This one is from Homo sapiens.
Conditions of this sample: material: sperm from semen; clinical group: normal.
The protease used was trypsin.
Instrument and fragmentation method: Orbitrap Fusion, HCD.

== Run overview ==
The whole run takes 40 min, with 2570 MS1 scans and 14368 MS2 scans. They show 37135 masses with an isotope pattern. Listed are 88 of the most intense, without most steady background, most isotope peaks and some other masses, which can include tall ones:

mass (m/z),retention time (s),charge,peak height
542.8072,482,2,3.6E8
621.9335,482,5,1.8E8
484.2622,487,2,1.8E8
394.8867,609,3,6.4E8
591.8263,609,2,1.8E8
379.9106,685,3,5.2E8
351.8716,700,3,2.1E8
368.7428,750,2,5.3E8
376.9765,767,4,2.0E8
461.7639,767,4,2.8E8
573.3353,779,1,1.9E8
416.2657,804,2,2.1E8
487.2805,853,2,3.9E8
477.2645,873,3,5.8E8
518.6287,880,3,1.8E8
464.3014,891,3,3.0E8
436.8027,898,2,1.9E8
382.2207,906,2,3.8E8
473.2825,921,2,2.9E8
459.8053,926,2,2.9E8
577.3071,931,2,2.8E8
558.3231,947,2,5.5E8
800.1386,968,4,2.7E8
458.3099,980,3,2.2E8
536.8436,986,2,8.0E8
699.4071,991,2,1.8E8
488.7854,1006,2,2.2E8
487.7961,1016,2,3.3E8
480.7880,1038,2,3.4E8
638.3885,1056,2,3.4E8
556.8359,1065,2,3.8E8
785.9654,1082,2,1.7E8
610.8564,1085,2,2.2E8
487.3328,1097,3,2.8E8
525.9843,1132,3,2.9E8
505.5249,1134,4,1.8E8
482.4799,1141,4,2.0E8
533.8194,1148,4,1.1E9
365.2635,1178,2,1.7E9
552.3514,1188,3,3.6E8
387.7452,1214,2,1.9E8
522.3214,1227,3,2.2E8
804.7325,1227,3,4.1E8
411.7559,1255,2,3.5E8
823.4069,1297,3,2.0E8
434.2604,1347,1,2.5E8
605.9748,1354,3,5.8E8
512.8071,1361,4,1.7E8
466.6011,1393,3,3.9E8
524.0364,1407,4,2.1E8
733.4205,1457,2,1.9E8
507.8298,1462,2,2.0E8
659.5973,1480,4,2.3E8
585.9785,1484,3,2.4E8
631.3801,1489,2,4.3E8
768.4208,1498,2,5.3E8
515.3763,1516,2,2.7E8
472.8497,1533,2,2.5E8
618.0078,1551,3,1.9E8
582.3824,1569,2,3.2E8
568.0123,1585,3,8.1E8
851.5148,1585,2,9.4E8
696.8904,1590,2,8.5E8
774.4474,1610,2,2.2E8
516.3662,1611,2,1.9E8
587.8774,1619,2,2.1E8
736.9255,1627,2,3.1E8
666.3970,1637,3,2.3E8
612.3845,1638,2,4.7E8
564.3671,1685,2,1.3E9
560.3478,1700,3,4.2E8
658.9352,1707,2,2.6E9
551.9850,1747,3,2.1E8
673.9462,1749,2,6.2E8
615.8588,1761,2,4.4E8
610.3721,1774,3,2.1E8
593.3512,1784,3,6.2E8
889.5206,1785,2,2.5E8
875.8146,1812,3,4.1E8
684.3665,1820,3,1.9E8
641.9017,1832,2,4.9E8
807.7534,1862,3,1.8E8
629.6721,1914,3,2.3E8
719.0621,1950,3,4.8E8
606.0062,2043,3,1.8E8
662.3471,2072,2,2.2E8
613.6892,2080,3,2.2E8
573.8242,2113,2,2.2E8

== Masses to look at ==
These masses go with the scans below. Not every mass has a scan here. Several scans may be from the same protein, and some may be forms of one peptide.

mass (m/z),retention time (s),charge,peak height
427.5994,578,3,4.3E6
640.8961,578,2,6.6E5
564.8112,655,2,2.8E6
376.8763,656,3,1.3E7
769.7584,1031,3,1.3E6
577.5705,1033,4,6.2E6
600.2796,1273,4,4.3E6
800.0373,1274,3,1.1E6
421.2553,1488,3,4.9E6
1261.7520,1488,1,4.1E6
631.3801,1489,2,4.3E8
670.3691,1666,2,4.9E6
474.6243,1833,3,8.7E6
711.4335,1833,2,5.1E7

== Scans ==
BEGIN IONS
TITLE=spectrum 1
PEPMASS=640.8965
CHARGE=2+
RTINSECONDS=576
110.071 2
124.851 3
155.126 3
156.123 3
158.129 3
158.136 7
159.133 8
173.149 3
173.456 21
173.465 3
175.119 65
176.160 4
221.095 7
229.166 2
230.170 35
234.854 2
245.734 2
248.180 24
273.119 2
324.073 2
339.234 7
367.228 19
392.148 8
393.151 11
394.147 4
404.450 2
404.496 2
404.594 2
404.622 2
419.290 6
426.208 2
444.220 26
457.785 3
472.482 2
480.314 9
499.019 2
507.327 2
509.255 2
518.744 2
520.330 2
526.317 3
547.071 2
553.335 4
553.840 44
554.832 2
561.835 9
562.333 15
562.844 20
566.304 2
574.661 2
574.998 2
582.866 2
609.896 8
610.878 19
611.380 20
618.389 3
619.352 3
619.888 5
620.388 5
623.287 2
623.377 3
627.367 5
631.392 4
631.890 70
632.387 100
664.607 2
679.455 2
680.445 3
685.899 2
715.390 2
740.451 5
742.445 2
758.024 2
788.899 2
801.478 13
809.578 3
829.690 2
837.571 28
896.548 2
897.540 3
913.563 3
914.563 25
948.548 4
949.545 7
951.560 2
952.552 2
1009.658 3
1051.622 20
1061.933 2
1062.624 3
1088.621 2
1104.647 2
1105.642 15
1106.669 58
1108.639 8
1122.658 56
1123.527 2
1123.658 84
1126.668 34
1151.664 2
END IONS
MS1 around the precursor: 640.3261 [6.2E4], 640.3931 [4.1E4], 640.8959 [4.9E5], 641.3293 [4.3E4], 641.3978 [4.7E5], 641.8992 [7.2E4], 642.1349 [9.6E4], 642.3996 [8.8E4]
Hits:
1. (tmt)-HLK(tmt)PGDR (likely, 70%)
2. something else (unlikely, 30%)
Labelled peaks: 175.119 y1 | 444.220 y4 | 801.478 y5 | 914.563 y6 | 457.785 y6^2+ | 367.228 b1 | 480.314 b2 | 837.571 b3 | 1106.669 b6 | 553.840 b6^2+ | 273.119 y2-NH3 | 426.208 y4-H2O | 896.548 y6-H2O | 897.540 y6-NH3 | 339.234 a1 | 809.578 a3 | 631.890 precursor-H2O^2+ | 632.387 precursor-NH3^2+ | 627.367 int. K(tmt)PGD | 110.071 imm(H) | 230.170 cleaved tag

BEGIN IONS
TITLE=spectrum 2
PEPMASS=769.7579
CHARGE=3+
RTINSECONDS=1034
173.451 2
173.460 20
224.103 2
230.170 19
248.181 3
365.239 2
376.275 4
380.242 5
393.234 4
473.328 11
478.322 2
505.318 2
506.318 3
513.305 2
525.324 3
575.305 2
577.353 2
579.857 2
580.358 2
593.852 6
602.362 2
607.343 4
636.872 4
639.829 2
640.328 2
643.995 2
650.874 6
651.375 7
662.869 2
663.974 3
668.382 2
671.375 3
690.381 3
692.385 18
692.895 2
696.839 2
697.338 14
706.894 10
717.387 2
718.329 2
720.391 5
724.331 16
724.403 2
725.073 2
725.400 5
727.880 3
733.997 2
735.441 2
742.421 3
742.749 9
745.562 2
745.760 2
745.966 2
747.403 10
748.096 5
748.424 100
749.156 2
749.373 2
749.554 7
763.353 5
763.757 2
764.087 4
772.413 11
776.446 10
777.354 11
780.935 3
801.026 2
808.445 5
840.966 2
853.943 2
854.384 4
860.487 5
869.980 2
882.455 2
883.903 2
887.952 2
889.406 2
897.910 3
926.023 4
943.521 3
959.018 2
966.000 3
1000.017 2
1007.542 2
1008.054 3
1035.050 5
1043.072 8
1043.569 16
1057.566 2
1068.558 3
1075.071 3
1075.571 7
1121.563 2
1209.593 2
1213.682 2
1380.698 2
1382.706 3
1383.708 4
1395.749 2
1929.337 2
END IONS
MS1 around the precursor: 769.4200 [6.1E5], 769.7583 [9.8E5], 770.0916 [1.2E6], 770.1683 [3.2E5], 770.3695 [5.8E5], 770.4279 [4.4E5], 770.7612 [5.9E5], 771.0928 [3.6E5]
Hits:
1. (tmt)-YIADK(tmt)HNM(ox)LGGC(cam)PK(tmt) (confident, 99%)
Labelled peaks: 376.275 y1 | 473.328 y2 | 690.381 y4 | 747.403 y5 | 860.487 y6 | 1121.563 y8 | 808.445 y10^2+ | 393.234 b1 | 506.318 b2 | 577.353 b3 | 692.385 b4 | 525.324 b5^2+ | 593.852 b6^2+ | 650.874 b7^2+ | 780.935 b9^2+ | 943.521 y7-CH4SO | 1057.566 y8-CH4SO | 776.446 y10-CH4SO^2+ | 365.239 a1 | 478.322 a2 | 748.424 precursor-CH4SO^3+ | 763.757 precursor-H2O^3+ | 764.087 precursor-NH3^3+ | 230.170 cleaved tag | 651.375 b7^2+ isotope

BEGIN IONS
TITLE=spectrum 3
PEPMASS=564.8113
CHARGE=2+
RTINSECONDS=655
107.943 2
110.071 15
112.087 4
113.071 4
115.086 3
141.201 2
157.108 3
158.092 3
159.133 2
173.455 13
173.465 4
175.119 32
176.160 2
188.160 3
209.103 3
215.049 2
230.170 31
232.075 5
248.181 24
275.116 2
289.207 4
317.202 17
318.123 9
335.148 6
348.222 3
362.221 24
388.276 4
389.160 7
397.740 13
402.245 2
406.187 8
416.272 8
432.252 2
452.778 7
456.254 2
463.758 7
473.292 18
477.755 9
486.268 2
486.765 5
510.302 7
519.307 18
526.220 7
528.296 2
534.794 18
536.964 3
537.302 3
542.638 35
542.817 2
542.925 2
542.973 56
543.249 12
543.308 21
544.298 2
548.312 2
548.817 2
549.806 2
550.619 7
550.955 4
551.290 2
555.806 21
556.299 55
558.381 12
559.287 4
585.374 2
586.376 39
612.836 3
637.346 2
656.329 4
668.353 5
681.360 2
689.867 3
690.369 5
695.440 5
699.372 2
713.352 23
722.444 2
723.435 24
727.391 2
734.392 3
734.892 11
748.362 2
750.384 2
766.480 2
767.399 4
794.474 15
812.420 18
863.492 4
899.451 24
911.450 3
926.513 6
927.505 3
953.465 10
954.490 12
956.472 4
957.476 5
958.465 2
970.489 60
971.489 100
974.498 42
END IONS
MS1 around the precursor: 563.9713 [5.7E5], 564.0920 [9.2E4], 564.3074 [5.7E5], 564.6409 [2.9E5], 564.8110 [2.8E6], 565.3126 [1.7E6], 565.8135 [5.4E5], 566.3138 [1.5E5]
Hits:
1. (tmt)-SVGIHAC(cam)R (confident, 99%)
Labelled peaks: 175.119 y1 | 335.148 y2 | 406.187 y3 | 543.249 y4 | 656.329 y5 | 713.352 y6 | 812.420 y7 | 317.202 b1 | 416.272 b2 | 473.292 b3 | 586.376 b4 | 723.435 b5 | 362.221 b5^2+ | 794.474 b6 | 397.740 b6^2+ | 477.755 b7^2+ | 157.108 y1-H2O | 158.092 y1-NH3 | 318.123 y2-NH3 | 389.160 y3-NH3 | 526.220 y4-NH3 | 289.207 a1 | 388.276 a2 | 558.381 a4 | 695.440 a5 | 766.480 a6 | 555.806 precursor-H2O^2+ | 556.299 precursor-NH3^2+ | 110.071 imm(H) | 112.087 imm(R-NH3) | 230.170 cleaved tag

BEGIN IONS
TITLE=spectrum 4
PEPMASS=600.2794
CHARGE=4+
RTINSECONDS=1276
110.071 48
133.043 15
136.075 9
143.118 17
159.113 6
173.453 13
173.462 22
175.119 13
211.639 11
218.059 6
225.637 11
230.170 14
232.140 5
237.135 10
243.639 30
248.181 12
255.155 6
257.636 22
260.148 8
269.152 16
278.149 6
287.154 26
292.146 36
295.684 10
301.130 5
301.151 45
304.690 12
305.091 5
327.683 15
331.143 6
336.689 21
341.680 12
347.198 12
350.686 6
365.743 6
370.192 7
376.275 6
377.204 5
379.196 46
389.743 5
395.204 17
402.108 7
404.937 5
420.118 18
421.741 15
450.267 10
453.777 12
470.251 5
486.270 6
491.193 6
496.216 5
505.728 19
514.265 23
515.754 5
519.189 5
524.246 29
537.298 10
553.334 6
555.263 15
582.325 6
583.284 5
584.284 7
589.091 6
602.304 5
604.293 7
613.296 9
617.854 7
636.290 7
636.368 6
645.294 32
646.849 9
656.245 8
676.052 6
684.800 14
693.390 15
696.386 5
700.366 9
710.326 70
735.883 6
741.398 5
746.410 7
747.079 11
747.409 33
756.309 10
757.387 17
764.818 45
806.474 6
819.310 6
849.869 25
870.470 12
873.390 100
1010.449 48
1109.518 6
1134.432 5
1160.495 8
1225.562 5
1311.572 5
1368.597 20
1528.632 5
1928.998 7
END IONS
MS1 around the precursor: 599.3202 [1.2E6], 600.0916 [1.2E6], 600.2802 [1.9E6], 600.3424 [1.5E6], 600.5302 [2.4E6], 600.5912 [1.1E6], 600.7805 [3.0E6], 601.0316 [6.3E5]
Hits:
1. (tmt)-M(ox)HSVGIC(cam)GSDVHYWEYGR (confident, 99%)
Labelled peaks: 175.119 y1 | 232.140 y2 | 395.204 y3 | 524.246 y4 | 710.326 y5 | 873.390 y6 | 1010.449 y7 | 505.728 y7^2+ | 1109.518 y8 | 555.263 y8^2+ | 1311.572 y10 | 1368.597 y11 | 684.800 y11^2+ | 1528.632 y12 | 764.818 y12^2+ | 849.869 y14^2+ | 377.204 b1 | 514.265 b2 | 257.636 b2^2+ | 301.151 b3^2+ | 700.366 b4 | 350.686 b4^2+ | 757.387 b5 | 379.196 b5^2+ | 870.470 b6 | 515.754 b7^2+ | 645.294 b10^2+ | 756.309 y12-NH3^2+ | 450.267 b2-CH4SO | 537.298 b3-CH4SO | 583.284 b3-H2O | 292.146 b3-H2O^2+ | 636.368 b4-CH4SO | 341.680 b4-H2O^2+ | 693.390 b5-CH4SO | 370.192 b5-H2O^2+ | 806.474 b6-CH4SO | 636.290 b10-H2O^2+ | 486.270 a2 | 218.059 int. C(cam)G | 237.135 int. VH | 301.130 int. HY | 305.091 int. C(cam)GS | 331.143 int. GIC(cam) | 420.118 int. C(cam)GSD | 110.071 imm(H) | 133.043 imm(C(cam)) | 136.075 imm(Y) | 230.170 cleaved tag

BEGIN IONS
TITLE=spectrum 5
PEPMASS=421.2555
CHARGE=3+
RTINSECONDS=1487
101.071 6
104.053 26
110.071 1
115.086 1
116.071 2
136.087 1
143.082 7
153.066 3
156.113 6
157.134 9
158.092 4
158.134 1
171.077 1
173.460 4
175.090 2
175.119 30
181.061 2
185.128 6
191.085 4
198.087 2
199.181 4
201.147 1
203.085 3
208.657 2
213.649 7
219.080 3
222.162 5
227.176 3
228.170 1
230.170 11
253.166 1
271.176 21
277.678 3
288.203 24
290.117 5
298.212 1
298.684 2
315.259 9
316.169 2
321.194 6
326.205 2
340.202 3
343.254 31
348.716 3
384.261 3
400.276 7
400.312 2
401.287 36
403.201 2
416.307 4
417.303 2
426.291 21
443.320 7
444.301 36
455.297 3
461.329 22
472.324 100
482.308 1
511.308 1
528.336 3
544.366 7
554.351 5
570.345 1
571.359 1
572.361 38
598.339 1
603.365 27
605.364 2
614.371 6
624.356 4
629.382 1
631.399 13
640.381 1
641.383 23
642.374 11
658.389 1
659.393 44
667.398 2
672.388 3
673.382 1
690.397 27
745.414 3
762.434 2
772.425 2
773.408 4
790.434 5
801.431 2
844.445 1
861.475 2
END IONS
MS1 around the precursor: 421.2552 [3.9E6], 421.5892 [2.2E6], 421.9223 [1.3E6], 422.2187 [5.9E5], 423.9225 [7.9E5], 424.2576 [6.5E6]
Hits:
1. (tmt)-LTQSMAIIR (confident, 99%)
Labelled peaks: 175.119 y1 | 288.203 y2 | 401.287 y3 | 201.147 y3^2+ | 472.324 y4 | 603.365 y5 | 690.397 y6 | 343.254 b1 | 444.301 b2 | 572.361 b3 | 659.393 b4 | 790.434 b5 | 861.475 b6 | 158.092 y1-NH3 | 271.176 y2-NH3 | 384.261 y3-NH3 | 455.297 y4-NH3 | 672.388 y6-H2O | 801.431 y7-NH3 | 426.291 b2-H2O | 554.351 b3-H2O | 641.383 b4-H2O | 772.425 b5-H2O | 773.408 b5-NH3 | 844.445 b6-NH3 | 315.259 a1 | 416.307 a2 | 544.366 a3 | 631.399 a4 | 762.434 a5 | 157.134 int. AI-CO | 175.090 int. MA-CO | 185.128 int. AI | 191.085 int. SM-CO | 199.181 int. II-CO | 203.085 int. MA | 219.080 int. SM | 227.176 int. II | 290.117 int. SMA | 298.212 int. AII | 316.169 int. MAI | 403.201 int. SMAI | 101.071 imm(Q) | 104.053 imm(M) | 230.170 cleaved tag

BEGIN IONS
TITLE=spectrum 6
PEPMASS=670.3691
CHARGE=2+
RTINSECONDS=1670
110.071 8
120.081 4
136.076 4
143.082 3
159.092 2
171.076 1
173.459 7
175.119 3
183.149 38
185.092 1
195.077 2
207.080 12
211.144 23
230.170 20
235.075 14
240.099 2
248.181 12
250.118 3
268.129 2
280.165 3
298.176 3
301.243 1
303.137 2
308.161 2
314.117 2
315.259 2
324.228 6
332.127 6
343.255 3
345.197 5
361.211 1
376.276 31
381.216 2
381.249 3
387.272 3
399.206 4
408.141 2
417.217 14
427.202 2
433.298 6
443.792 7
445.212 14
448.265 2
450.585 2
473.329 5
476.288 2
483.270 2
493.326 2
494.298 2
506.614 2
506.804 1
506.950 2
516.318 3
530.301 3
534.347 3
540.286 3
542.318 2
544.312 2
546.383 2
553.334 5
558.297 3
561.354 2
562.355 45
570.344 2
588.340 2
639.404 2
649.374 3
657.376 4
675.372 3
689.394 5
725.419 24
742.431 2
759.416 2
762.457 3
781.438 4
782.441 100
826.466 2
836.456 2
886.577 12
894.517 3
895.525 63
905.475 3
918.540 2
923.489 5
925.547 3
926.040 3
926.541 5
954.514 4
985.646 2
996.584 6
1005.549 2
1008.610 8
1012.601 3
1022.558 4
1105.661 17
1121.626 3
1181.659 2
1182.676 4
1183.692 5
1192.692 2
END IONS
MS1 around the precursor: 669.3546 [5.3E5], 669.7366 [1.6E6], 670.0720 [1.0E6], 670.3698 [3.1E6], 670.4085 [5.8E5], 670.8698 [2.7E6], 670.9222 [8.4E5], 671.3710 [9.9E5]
Hits:
1. M(ox)SPILGYWK(tmt) (confident, 99%)
Labelled peaks: 376.276 y1 | 562.355 y2 | 725.419 y3 | 782.441 y4 | 895.525 y5 | 448.265 y5^2+ | 1008.610 y6 | 1105.661 y7 | 553.334 y7^2+ | 1192.692 y8 | 235.075 b2 | 332.127 b3 | 445.212 b4 | 558.297 b5 | 588.340 y8-NH3^2+ | 171.076 b2-CH4SO | 268.129 b3-CH4SO | 314.117 b3-H2O | 381.216 b4-CH4SO | 427.202 b4-H2O | 494.298 b5-CH4SO | 540.286 b5-H2O | 207.080 a2 | 417.217 a4 | 530.301 a5 | 183.149 int. PI-CO | 185.092 int. SP | 211.144 int. PI | 280.165 int. SPI-H2O | 298.176 int. SPI | 324.228 int. PIL | 381.249 int. PILG | 544.312 int. PILGY | 136.076 imm(Y) | 159.092 imm(W) | 230.170 cleaved tag

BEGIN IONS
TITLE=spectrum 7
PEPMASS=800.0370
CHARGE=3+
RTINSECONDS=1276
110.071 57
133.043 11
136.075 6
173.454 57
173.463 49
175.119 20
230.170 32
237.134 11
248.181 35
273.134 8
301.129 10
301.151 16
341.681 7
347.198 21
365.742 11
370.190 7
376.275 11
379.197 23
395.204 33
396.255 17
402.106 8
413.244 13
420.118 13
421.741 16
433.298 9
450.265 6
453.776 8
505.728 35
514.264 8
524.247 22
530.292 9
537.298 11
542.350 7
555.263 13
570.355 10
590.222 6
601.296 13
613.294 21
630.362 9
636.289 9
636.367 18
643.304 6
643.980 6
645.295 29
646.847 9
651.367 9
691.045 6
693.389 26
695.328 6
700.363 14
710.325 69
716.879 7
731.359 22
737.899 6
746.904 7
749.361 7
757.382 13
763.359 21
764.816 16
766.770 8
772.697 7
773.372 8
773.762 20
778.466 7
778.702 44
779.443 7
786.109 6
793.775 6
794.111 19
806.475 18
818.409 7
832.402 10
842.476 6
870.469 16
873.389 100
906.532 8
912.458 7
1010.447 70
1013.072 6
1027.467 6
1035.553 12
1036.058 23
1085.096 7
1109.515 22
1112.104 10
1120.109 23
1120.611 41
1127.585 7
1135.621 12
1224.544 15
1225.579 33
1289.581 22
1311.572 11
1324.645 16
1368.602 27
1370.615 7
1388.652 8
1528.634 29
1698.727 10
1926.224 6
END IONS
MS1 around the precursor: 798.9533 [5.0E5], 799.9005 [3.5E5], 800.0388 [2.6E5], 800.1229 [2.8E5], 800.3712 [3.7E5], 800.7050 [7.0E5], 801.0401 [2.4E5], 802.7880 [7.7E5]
The same neutral mass as scan 4, at another charge and at about the same time. The peaks in common include scan 4's y7, y7^2+, y8, y8^2+, y10, y11, y12 and y12^2+.
Hits:
1. (tmt)-M(ox)HSVGIC(cam)GSDVHYWEYGR (confident, 99%)
Labelled peaks: 175.119 y1 | 395.204 y3 | 524.247 y4 | 710.325 y5 | 873.389 y6 | 1010.447 y7 | 505.728 y7^2+ | 1109.515 y8 | 555.263 y8^2+ | 1224.544 y9 | 1311.572 y10 | 1368.602 y11 | 1528.634 y12 | 764.816 y12^2+ | 1698.727 y14 | 514.264 b2 | 601.296 b3 | 301.151 b3^2+ | 700.363 b4 | 757.382 b5 | 379.197 b5^2+ | 870.469 b6 | 1289.581 b10 | 645.295 b10^2+ | 1388.652 b11 | 763.359 b12^2+ | 450.265 b2-CH4SO | 537.298 b3-CH4SO | 636.367 b4-CH4SO | 341.681 b4-H2O^2+ | 693.389 b5-CH4SO | 370.190 b5-H2O^2+ | 806.475 b6-CH4SO | 1225.579 b10-CH4SO | 636.289 b10-H2O^2+ | 1324.645 b11-CH4SO | 842.476 a6 | 778.702 precursor-CH4SO^3+ | 237.134 int. VH | 273.134 int. HY-CO | 301.129 int. HY | 420.118 int. C(cam)GSD | 110.071 imm(H) | 133.043 imm(C(cam)) | 136.075 imm(Y) | 230.170 cleaved tag

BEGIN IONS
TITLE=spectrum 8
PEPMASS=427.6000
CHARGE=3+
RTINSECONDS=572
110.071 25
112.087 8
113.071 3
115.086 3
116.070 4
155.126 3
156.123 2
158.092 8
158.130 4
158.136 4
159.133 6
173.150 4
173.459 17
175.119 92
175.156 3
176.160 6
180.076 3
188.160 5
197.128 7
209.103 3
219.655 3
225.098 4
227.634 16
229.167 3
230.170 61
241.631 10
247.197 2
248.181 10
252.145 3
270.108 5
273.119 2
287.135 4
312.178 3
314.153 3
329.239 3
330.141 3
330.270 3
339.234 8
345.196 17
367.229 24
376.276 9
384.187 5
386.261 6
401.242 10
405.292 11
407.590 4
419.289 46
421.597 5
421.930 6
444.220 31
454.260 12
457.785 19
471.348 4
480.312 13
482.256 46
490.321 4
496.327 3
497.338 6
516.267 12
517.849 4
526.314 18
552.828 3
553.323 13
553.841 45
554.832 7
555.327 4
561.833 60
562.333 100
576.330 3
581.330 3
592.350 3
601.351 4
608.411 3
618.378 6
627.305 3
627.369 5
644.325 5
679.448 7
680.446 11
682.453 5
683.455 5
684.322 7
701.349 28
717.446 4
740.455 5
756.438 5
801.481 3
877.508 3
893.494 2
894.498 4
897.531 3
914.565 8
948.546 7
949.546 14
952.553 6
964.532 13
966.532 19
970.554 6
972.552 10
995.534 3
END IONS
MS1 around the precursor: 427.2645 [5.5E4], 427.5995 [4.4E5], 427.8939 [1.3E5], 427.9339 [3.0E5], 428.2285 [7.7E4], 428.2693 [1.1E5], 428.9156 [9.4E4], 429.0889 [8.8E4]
Hits:
1. (tmt)-HLK(tmt)PGDR (confident, 98%)
Labelled peaks: 175.119 y1 | 444.220 y4 | 801.481 y5 | 401.242 y5^2+ | 914.565 y6 | 457.785 y6^2+ | 367.229 b1 | 480.312 b2 | 419.289 b3^2+ | 496.327 b5^2+ | 553.841 b6^2+ | 158.092 y1-NH3 | 273.119 y2-NH3 | 330.141 y3-NH3 | 897.531 y6-NH3 | 339.234 a1 | 421.597 precursor-H2O^3+ | 270.108 int. PGD | 627.369 int. K(tmt)PGD | 110.071 imm(H) | 112.087 imm(R-NH3) | 230.170 cleaved tag | 421.930 precursor-H2O^3+ isotope

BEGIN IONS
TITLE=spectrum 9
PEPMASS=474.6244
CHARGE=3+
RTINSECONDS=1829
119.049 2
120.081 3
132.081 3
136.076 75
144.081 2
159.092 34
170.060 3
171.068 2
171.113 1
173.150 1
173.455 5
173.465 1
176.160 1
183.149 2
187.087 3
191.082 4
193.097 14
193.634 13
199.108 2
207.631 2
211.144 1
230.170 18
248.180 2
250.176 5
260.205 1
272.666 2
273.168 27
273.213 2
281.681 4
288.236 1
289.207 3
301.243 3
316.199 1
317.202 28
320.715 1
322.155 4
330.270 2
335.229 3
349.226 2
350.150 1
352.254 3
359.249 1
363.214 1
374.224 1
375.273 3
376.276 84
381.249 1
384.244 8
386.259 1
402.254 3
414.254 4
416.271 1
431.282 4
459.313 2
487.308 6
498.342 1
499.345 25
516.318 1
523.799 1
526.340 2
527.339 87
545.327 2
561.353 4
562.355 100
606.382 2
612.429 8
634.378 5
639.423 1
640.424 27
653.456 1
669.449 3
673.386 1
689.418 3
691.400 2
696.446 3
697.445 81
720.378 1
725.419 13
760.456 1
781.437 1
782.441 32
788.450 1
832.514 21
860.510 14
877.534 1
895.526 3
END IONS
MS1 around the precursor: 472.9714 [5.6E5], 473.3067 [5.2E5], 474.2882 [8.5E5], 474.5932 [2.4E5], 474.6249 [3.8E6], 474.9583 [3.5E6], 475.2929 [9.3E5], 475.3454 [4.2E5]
Against scan 6, this peptide measures about 82.13 Da heavier. The peaks in common include that scan's y1, y2, y3, y4 and y5. Moved by the same mass: that scan's b2 to 317.202 (b1 here), b3 to 414.254 (b2 here), b4 to 527.339 (b3 here), b5 to 640.424 (b4 here).
Hits:
1. (tmt)-SPILGYWK(tmt) (confident, 99%)
Labelled peaks: 376.276 y1 | 562.355 y2 | 281.681 y2^2+ | 725.419 y3 | 363.214 y3^2+ | 782.441 y4 | 895.526 y5 | 317.202 b1 | 414.254 b2 | 527.339 b3 | 640.424 b4 | 697.445 b5 | 860.510 b6 | 359.249 y1-NH3 | 545.327 y2-NH3 | 273.168 y2-NH3^2+ | 289.207 a1 | 386.259 a2 | 499.345 a3 | 612.429 a4 | 669.449 a5 | 832.514 a6 | 171.113 int. LG | 183.149 int. PI-CO | 211.144 int. PI | 322.155 int. YW-CO | 350.150 int. YW | 381.249 int. PILG | 136.076 imm(Y) | 159.092 imm(W) | 230.170 cleaved tag

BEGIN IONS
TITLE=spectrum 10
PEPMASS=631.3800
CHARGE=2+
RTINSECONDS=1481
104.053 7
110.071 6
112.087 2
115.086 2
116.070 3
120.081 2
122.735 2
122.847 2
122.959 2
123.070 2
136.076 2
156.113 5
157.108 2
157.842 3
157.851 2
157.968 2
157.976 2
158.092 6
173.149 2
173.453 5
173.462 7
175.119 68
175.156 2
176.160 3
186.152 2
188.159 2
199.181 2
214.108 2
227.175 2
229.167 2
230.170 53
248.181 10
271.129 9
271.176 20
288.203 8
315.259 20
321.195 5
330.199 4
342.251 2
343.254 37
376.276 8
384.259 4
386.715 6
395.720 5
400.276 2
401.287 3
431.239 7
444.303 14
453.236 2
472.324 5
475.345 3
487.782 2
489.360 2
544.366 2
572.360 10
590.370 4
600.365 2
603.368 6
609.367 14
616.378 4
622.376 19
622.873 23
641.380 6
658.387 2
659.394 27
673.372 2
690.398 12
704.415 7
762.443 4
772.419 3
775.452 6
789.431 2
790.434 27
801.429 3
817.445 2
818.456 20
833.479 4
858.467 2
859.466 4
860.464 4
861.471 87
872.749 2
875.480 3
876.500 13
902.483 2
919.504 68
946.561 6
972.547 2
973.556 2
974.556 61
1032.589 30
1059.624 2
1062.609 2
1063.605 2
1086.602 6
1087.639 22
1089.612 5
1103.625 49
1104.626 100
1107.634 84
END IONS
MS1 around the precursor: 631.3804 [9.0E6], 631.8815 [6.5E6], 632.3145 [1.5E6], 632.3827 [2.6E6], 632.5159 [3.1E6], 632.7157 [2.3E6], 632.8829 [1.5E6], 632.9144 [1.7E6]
Same neutral mass as scan 5, in a different charge state and at about the same time. Shared peaks include that scan's b5, b6, y1, y2, y3, y4, y5 and y6.
Hits:
1. (tmt)-LTQSMAIIR (confident, 99%)
Labelled peaks: 175.119 y1 | 288.203 y2 | 401.287 y3 | 472.324 y4 | 603.368 y5 | 690.398 y6 | 818.456 y7 | 919.504 y8 | 343.254 b1 | 444.303 b2 | 572.360 b3 | 659.394 b4 | 790.434 b5 | 861.471 b6 | 974.556 b7 | 1087.639 b8 | 157.108 y1-H2O | 158.092 y1-NH3 | 271.176 y2-NH3 | 384.259 y3-NH3 | 673.372 y6-NH3 | 801.429 y7-NH3 | 902.483 y8-NH3 | 641.380 b4-H2O | 772.419 b5-H2O | 315.259 a1 | 544.366 a3 | 762.443 a5 | 833.479 a6 | 946.561 a7 | 622.376 precursor-H2O^2+ | 199.181 int. II-CO | 227.175 int. II | 104.053 imm(M) | 112.087 imm(R-NH3) | 230.170 cleaved tag | 622.873 precursor-H2O^2+ isotope

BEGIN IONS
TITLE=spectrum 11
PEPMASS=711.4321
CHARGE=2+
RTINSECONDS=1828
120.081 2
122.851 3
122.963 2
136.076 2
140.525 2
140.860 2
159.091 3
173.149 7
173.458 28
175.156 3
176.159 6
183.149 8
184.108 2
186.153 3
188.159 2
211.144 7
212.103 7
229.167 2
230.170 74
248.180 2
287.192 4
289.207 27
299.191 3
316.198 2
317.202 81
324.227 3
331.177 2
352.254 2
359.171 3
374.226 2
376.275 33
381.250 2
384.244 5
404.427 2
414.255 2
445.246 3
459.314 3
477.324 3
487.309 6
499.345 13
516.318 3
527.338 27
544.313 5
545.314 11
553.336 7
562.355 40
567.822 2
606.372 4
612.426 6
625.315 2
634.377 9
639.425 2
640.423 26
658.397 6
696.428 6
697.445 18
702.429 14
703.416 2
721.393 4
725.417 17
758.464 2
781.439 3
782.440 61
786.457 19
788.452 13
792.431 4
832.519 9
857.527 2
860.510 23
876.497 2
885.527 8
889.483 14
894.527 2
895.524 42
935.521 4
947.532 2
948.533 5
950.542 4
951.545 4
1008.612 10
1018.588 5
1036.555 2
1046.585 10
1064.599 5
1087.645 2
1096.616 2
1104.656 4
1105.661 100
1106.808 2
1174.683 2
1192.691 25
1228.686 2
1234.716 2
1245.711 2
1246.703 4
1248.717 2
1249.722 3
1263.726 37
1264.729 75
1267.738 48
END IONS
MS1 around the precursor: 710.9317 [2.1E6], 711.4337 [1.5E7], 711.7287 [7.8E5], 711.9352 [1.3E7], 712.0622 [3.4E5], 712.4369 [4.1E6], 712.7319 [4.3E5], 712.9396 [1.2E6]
Same neutral mass as scan 9, at another charge and at about the same time. Recurring here: that scan's b4, b5, b6, y1, y2, y3, y4 and y5.
Hits:
1. (tmt)-SPILGYWK(tmt) (confident, 99%)
Labelled peaks: 376.275 y1 | 562.355 y2 | 725.417 y3 | 782.440 y4 | 895.524 y5 | 1008.612 y6 | 1105.661 y7 | 553.336 y7^2+ | 317.202 b1 | 414.255 b2 | 527.338 b3 | 640.423 b4 | 697.445 b5 | 860.510 b6 | 1046.585 b7 | 289.207 a1 | 499.345 a3 | 612.426 a4 | 1018.588 a7 | 702.429 precursor-H2O^2+ | 183.149 int. PI-CO | 211.144 int. PI | 324.227 int. PIL | 381.250 int. PILG | 544.313 int. PILGY | 136.076 imm(Y) | 159.091 imm(W) | 230.170 cleaved tag
Another precursor seems to contribute: (tmt)-SLDIQVPNFPADETK(tmt)/3 at m/z 711.39, with 477.324 y2 | 545.314 b3 | 658.397 b4 | 721.393 y4 | 786.457 b5 | 792.431 y5 | 885.527 b6 | 889.483 y6 | 1036.555 y7 | 1096.616 b8

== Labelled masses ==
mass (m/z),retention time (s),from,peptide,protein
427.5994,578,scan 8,(tmt)-HLK(tmt)PGDR,SORD
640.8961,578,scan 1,(tmt)-HLK(tmt)PGDR (uncertain),"SORD, if the peptide is right"
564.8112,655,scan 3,(tmt)-SVGIHAC(cam)R,SORD
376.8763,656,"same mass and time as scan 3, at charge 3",(tmt)-SVGIHAC(cam)R,SORD
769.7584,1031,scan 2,(tmt)-YIADK(tmt)HNM(ox)LGGC(cam)PK(tmt),Glutathione S-transferase class-mu 26 kDa isozyme (P08515)
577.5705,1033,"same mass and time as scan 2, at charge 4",(tmt)-YIADK(tmt)HNM(ox)LGGC(cam)PK(tmt),Glutathione S-transferase class-mu 26 kDa isozyme (P08515)
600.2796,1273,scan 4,(tmt)-M(ox)HSVGIC(cam)GSDVHYWEYGR,SORD
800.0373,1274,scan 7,(tmt)-M(ox)HSVGIC(cam)GSDVHYWEYGR,SORD
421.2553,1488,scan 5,(tmt)-LTQSMAIIR,Glutathione S-transferase class-mu 26 kDa isozyme (P08515)
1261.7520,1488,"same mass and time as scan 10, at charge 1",(tmt)-LTQSMAIIR,Glutathione S-transferase class-mu 26 kDa isozyme (P08515)
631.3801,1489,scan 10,(tmt)-LTQSMAIIR,Glutathione S-transferase class-mu 26 kDa isozyme (P08515)
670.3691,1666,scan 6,M(ox)SPILGYWK(tmt),Glutathione S-transferase class-mu 26 kDa isozyme (P08515)
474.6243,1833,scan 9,(tmt)-SPILGYWK(tmt),Glutathione S-transferase class-mu 26 kDa isozyme (P08515)
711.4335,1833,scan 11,(tmt)-SPILGYWK(tmt),Glutathione S-transferase class-mu 26 kDa isozyme (P08515)

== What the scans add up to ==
- Scans 2, 5, 6, 9, 10 and 11: 4 peptides of Glutathione S-transferase class-mu 26 kDa isozyme (P08515, Schistosoma japonicum). These scans cover residues 1-9 and 65-87 of its 218 residues.
- Scans 3, 4, 7 and 8: 3 peptides of Sorbitol dehydrogenase (SORD, Q00796). These scans cover residues 39-56, 85-91 and 159-166 of its 357 residues. Scan 1 may belong here too.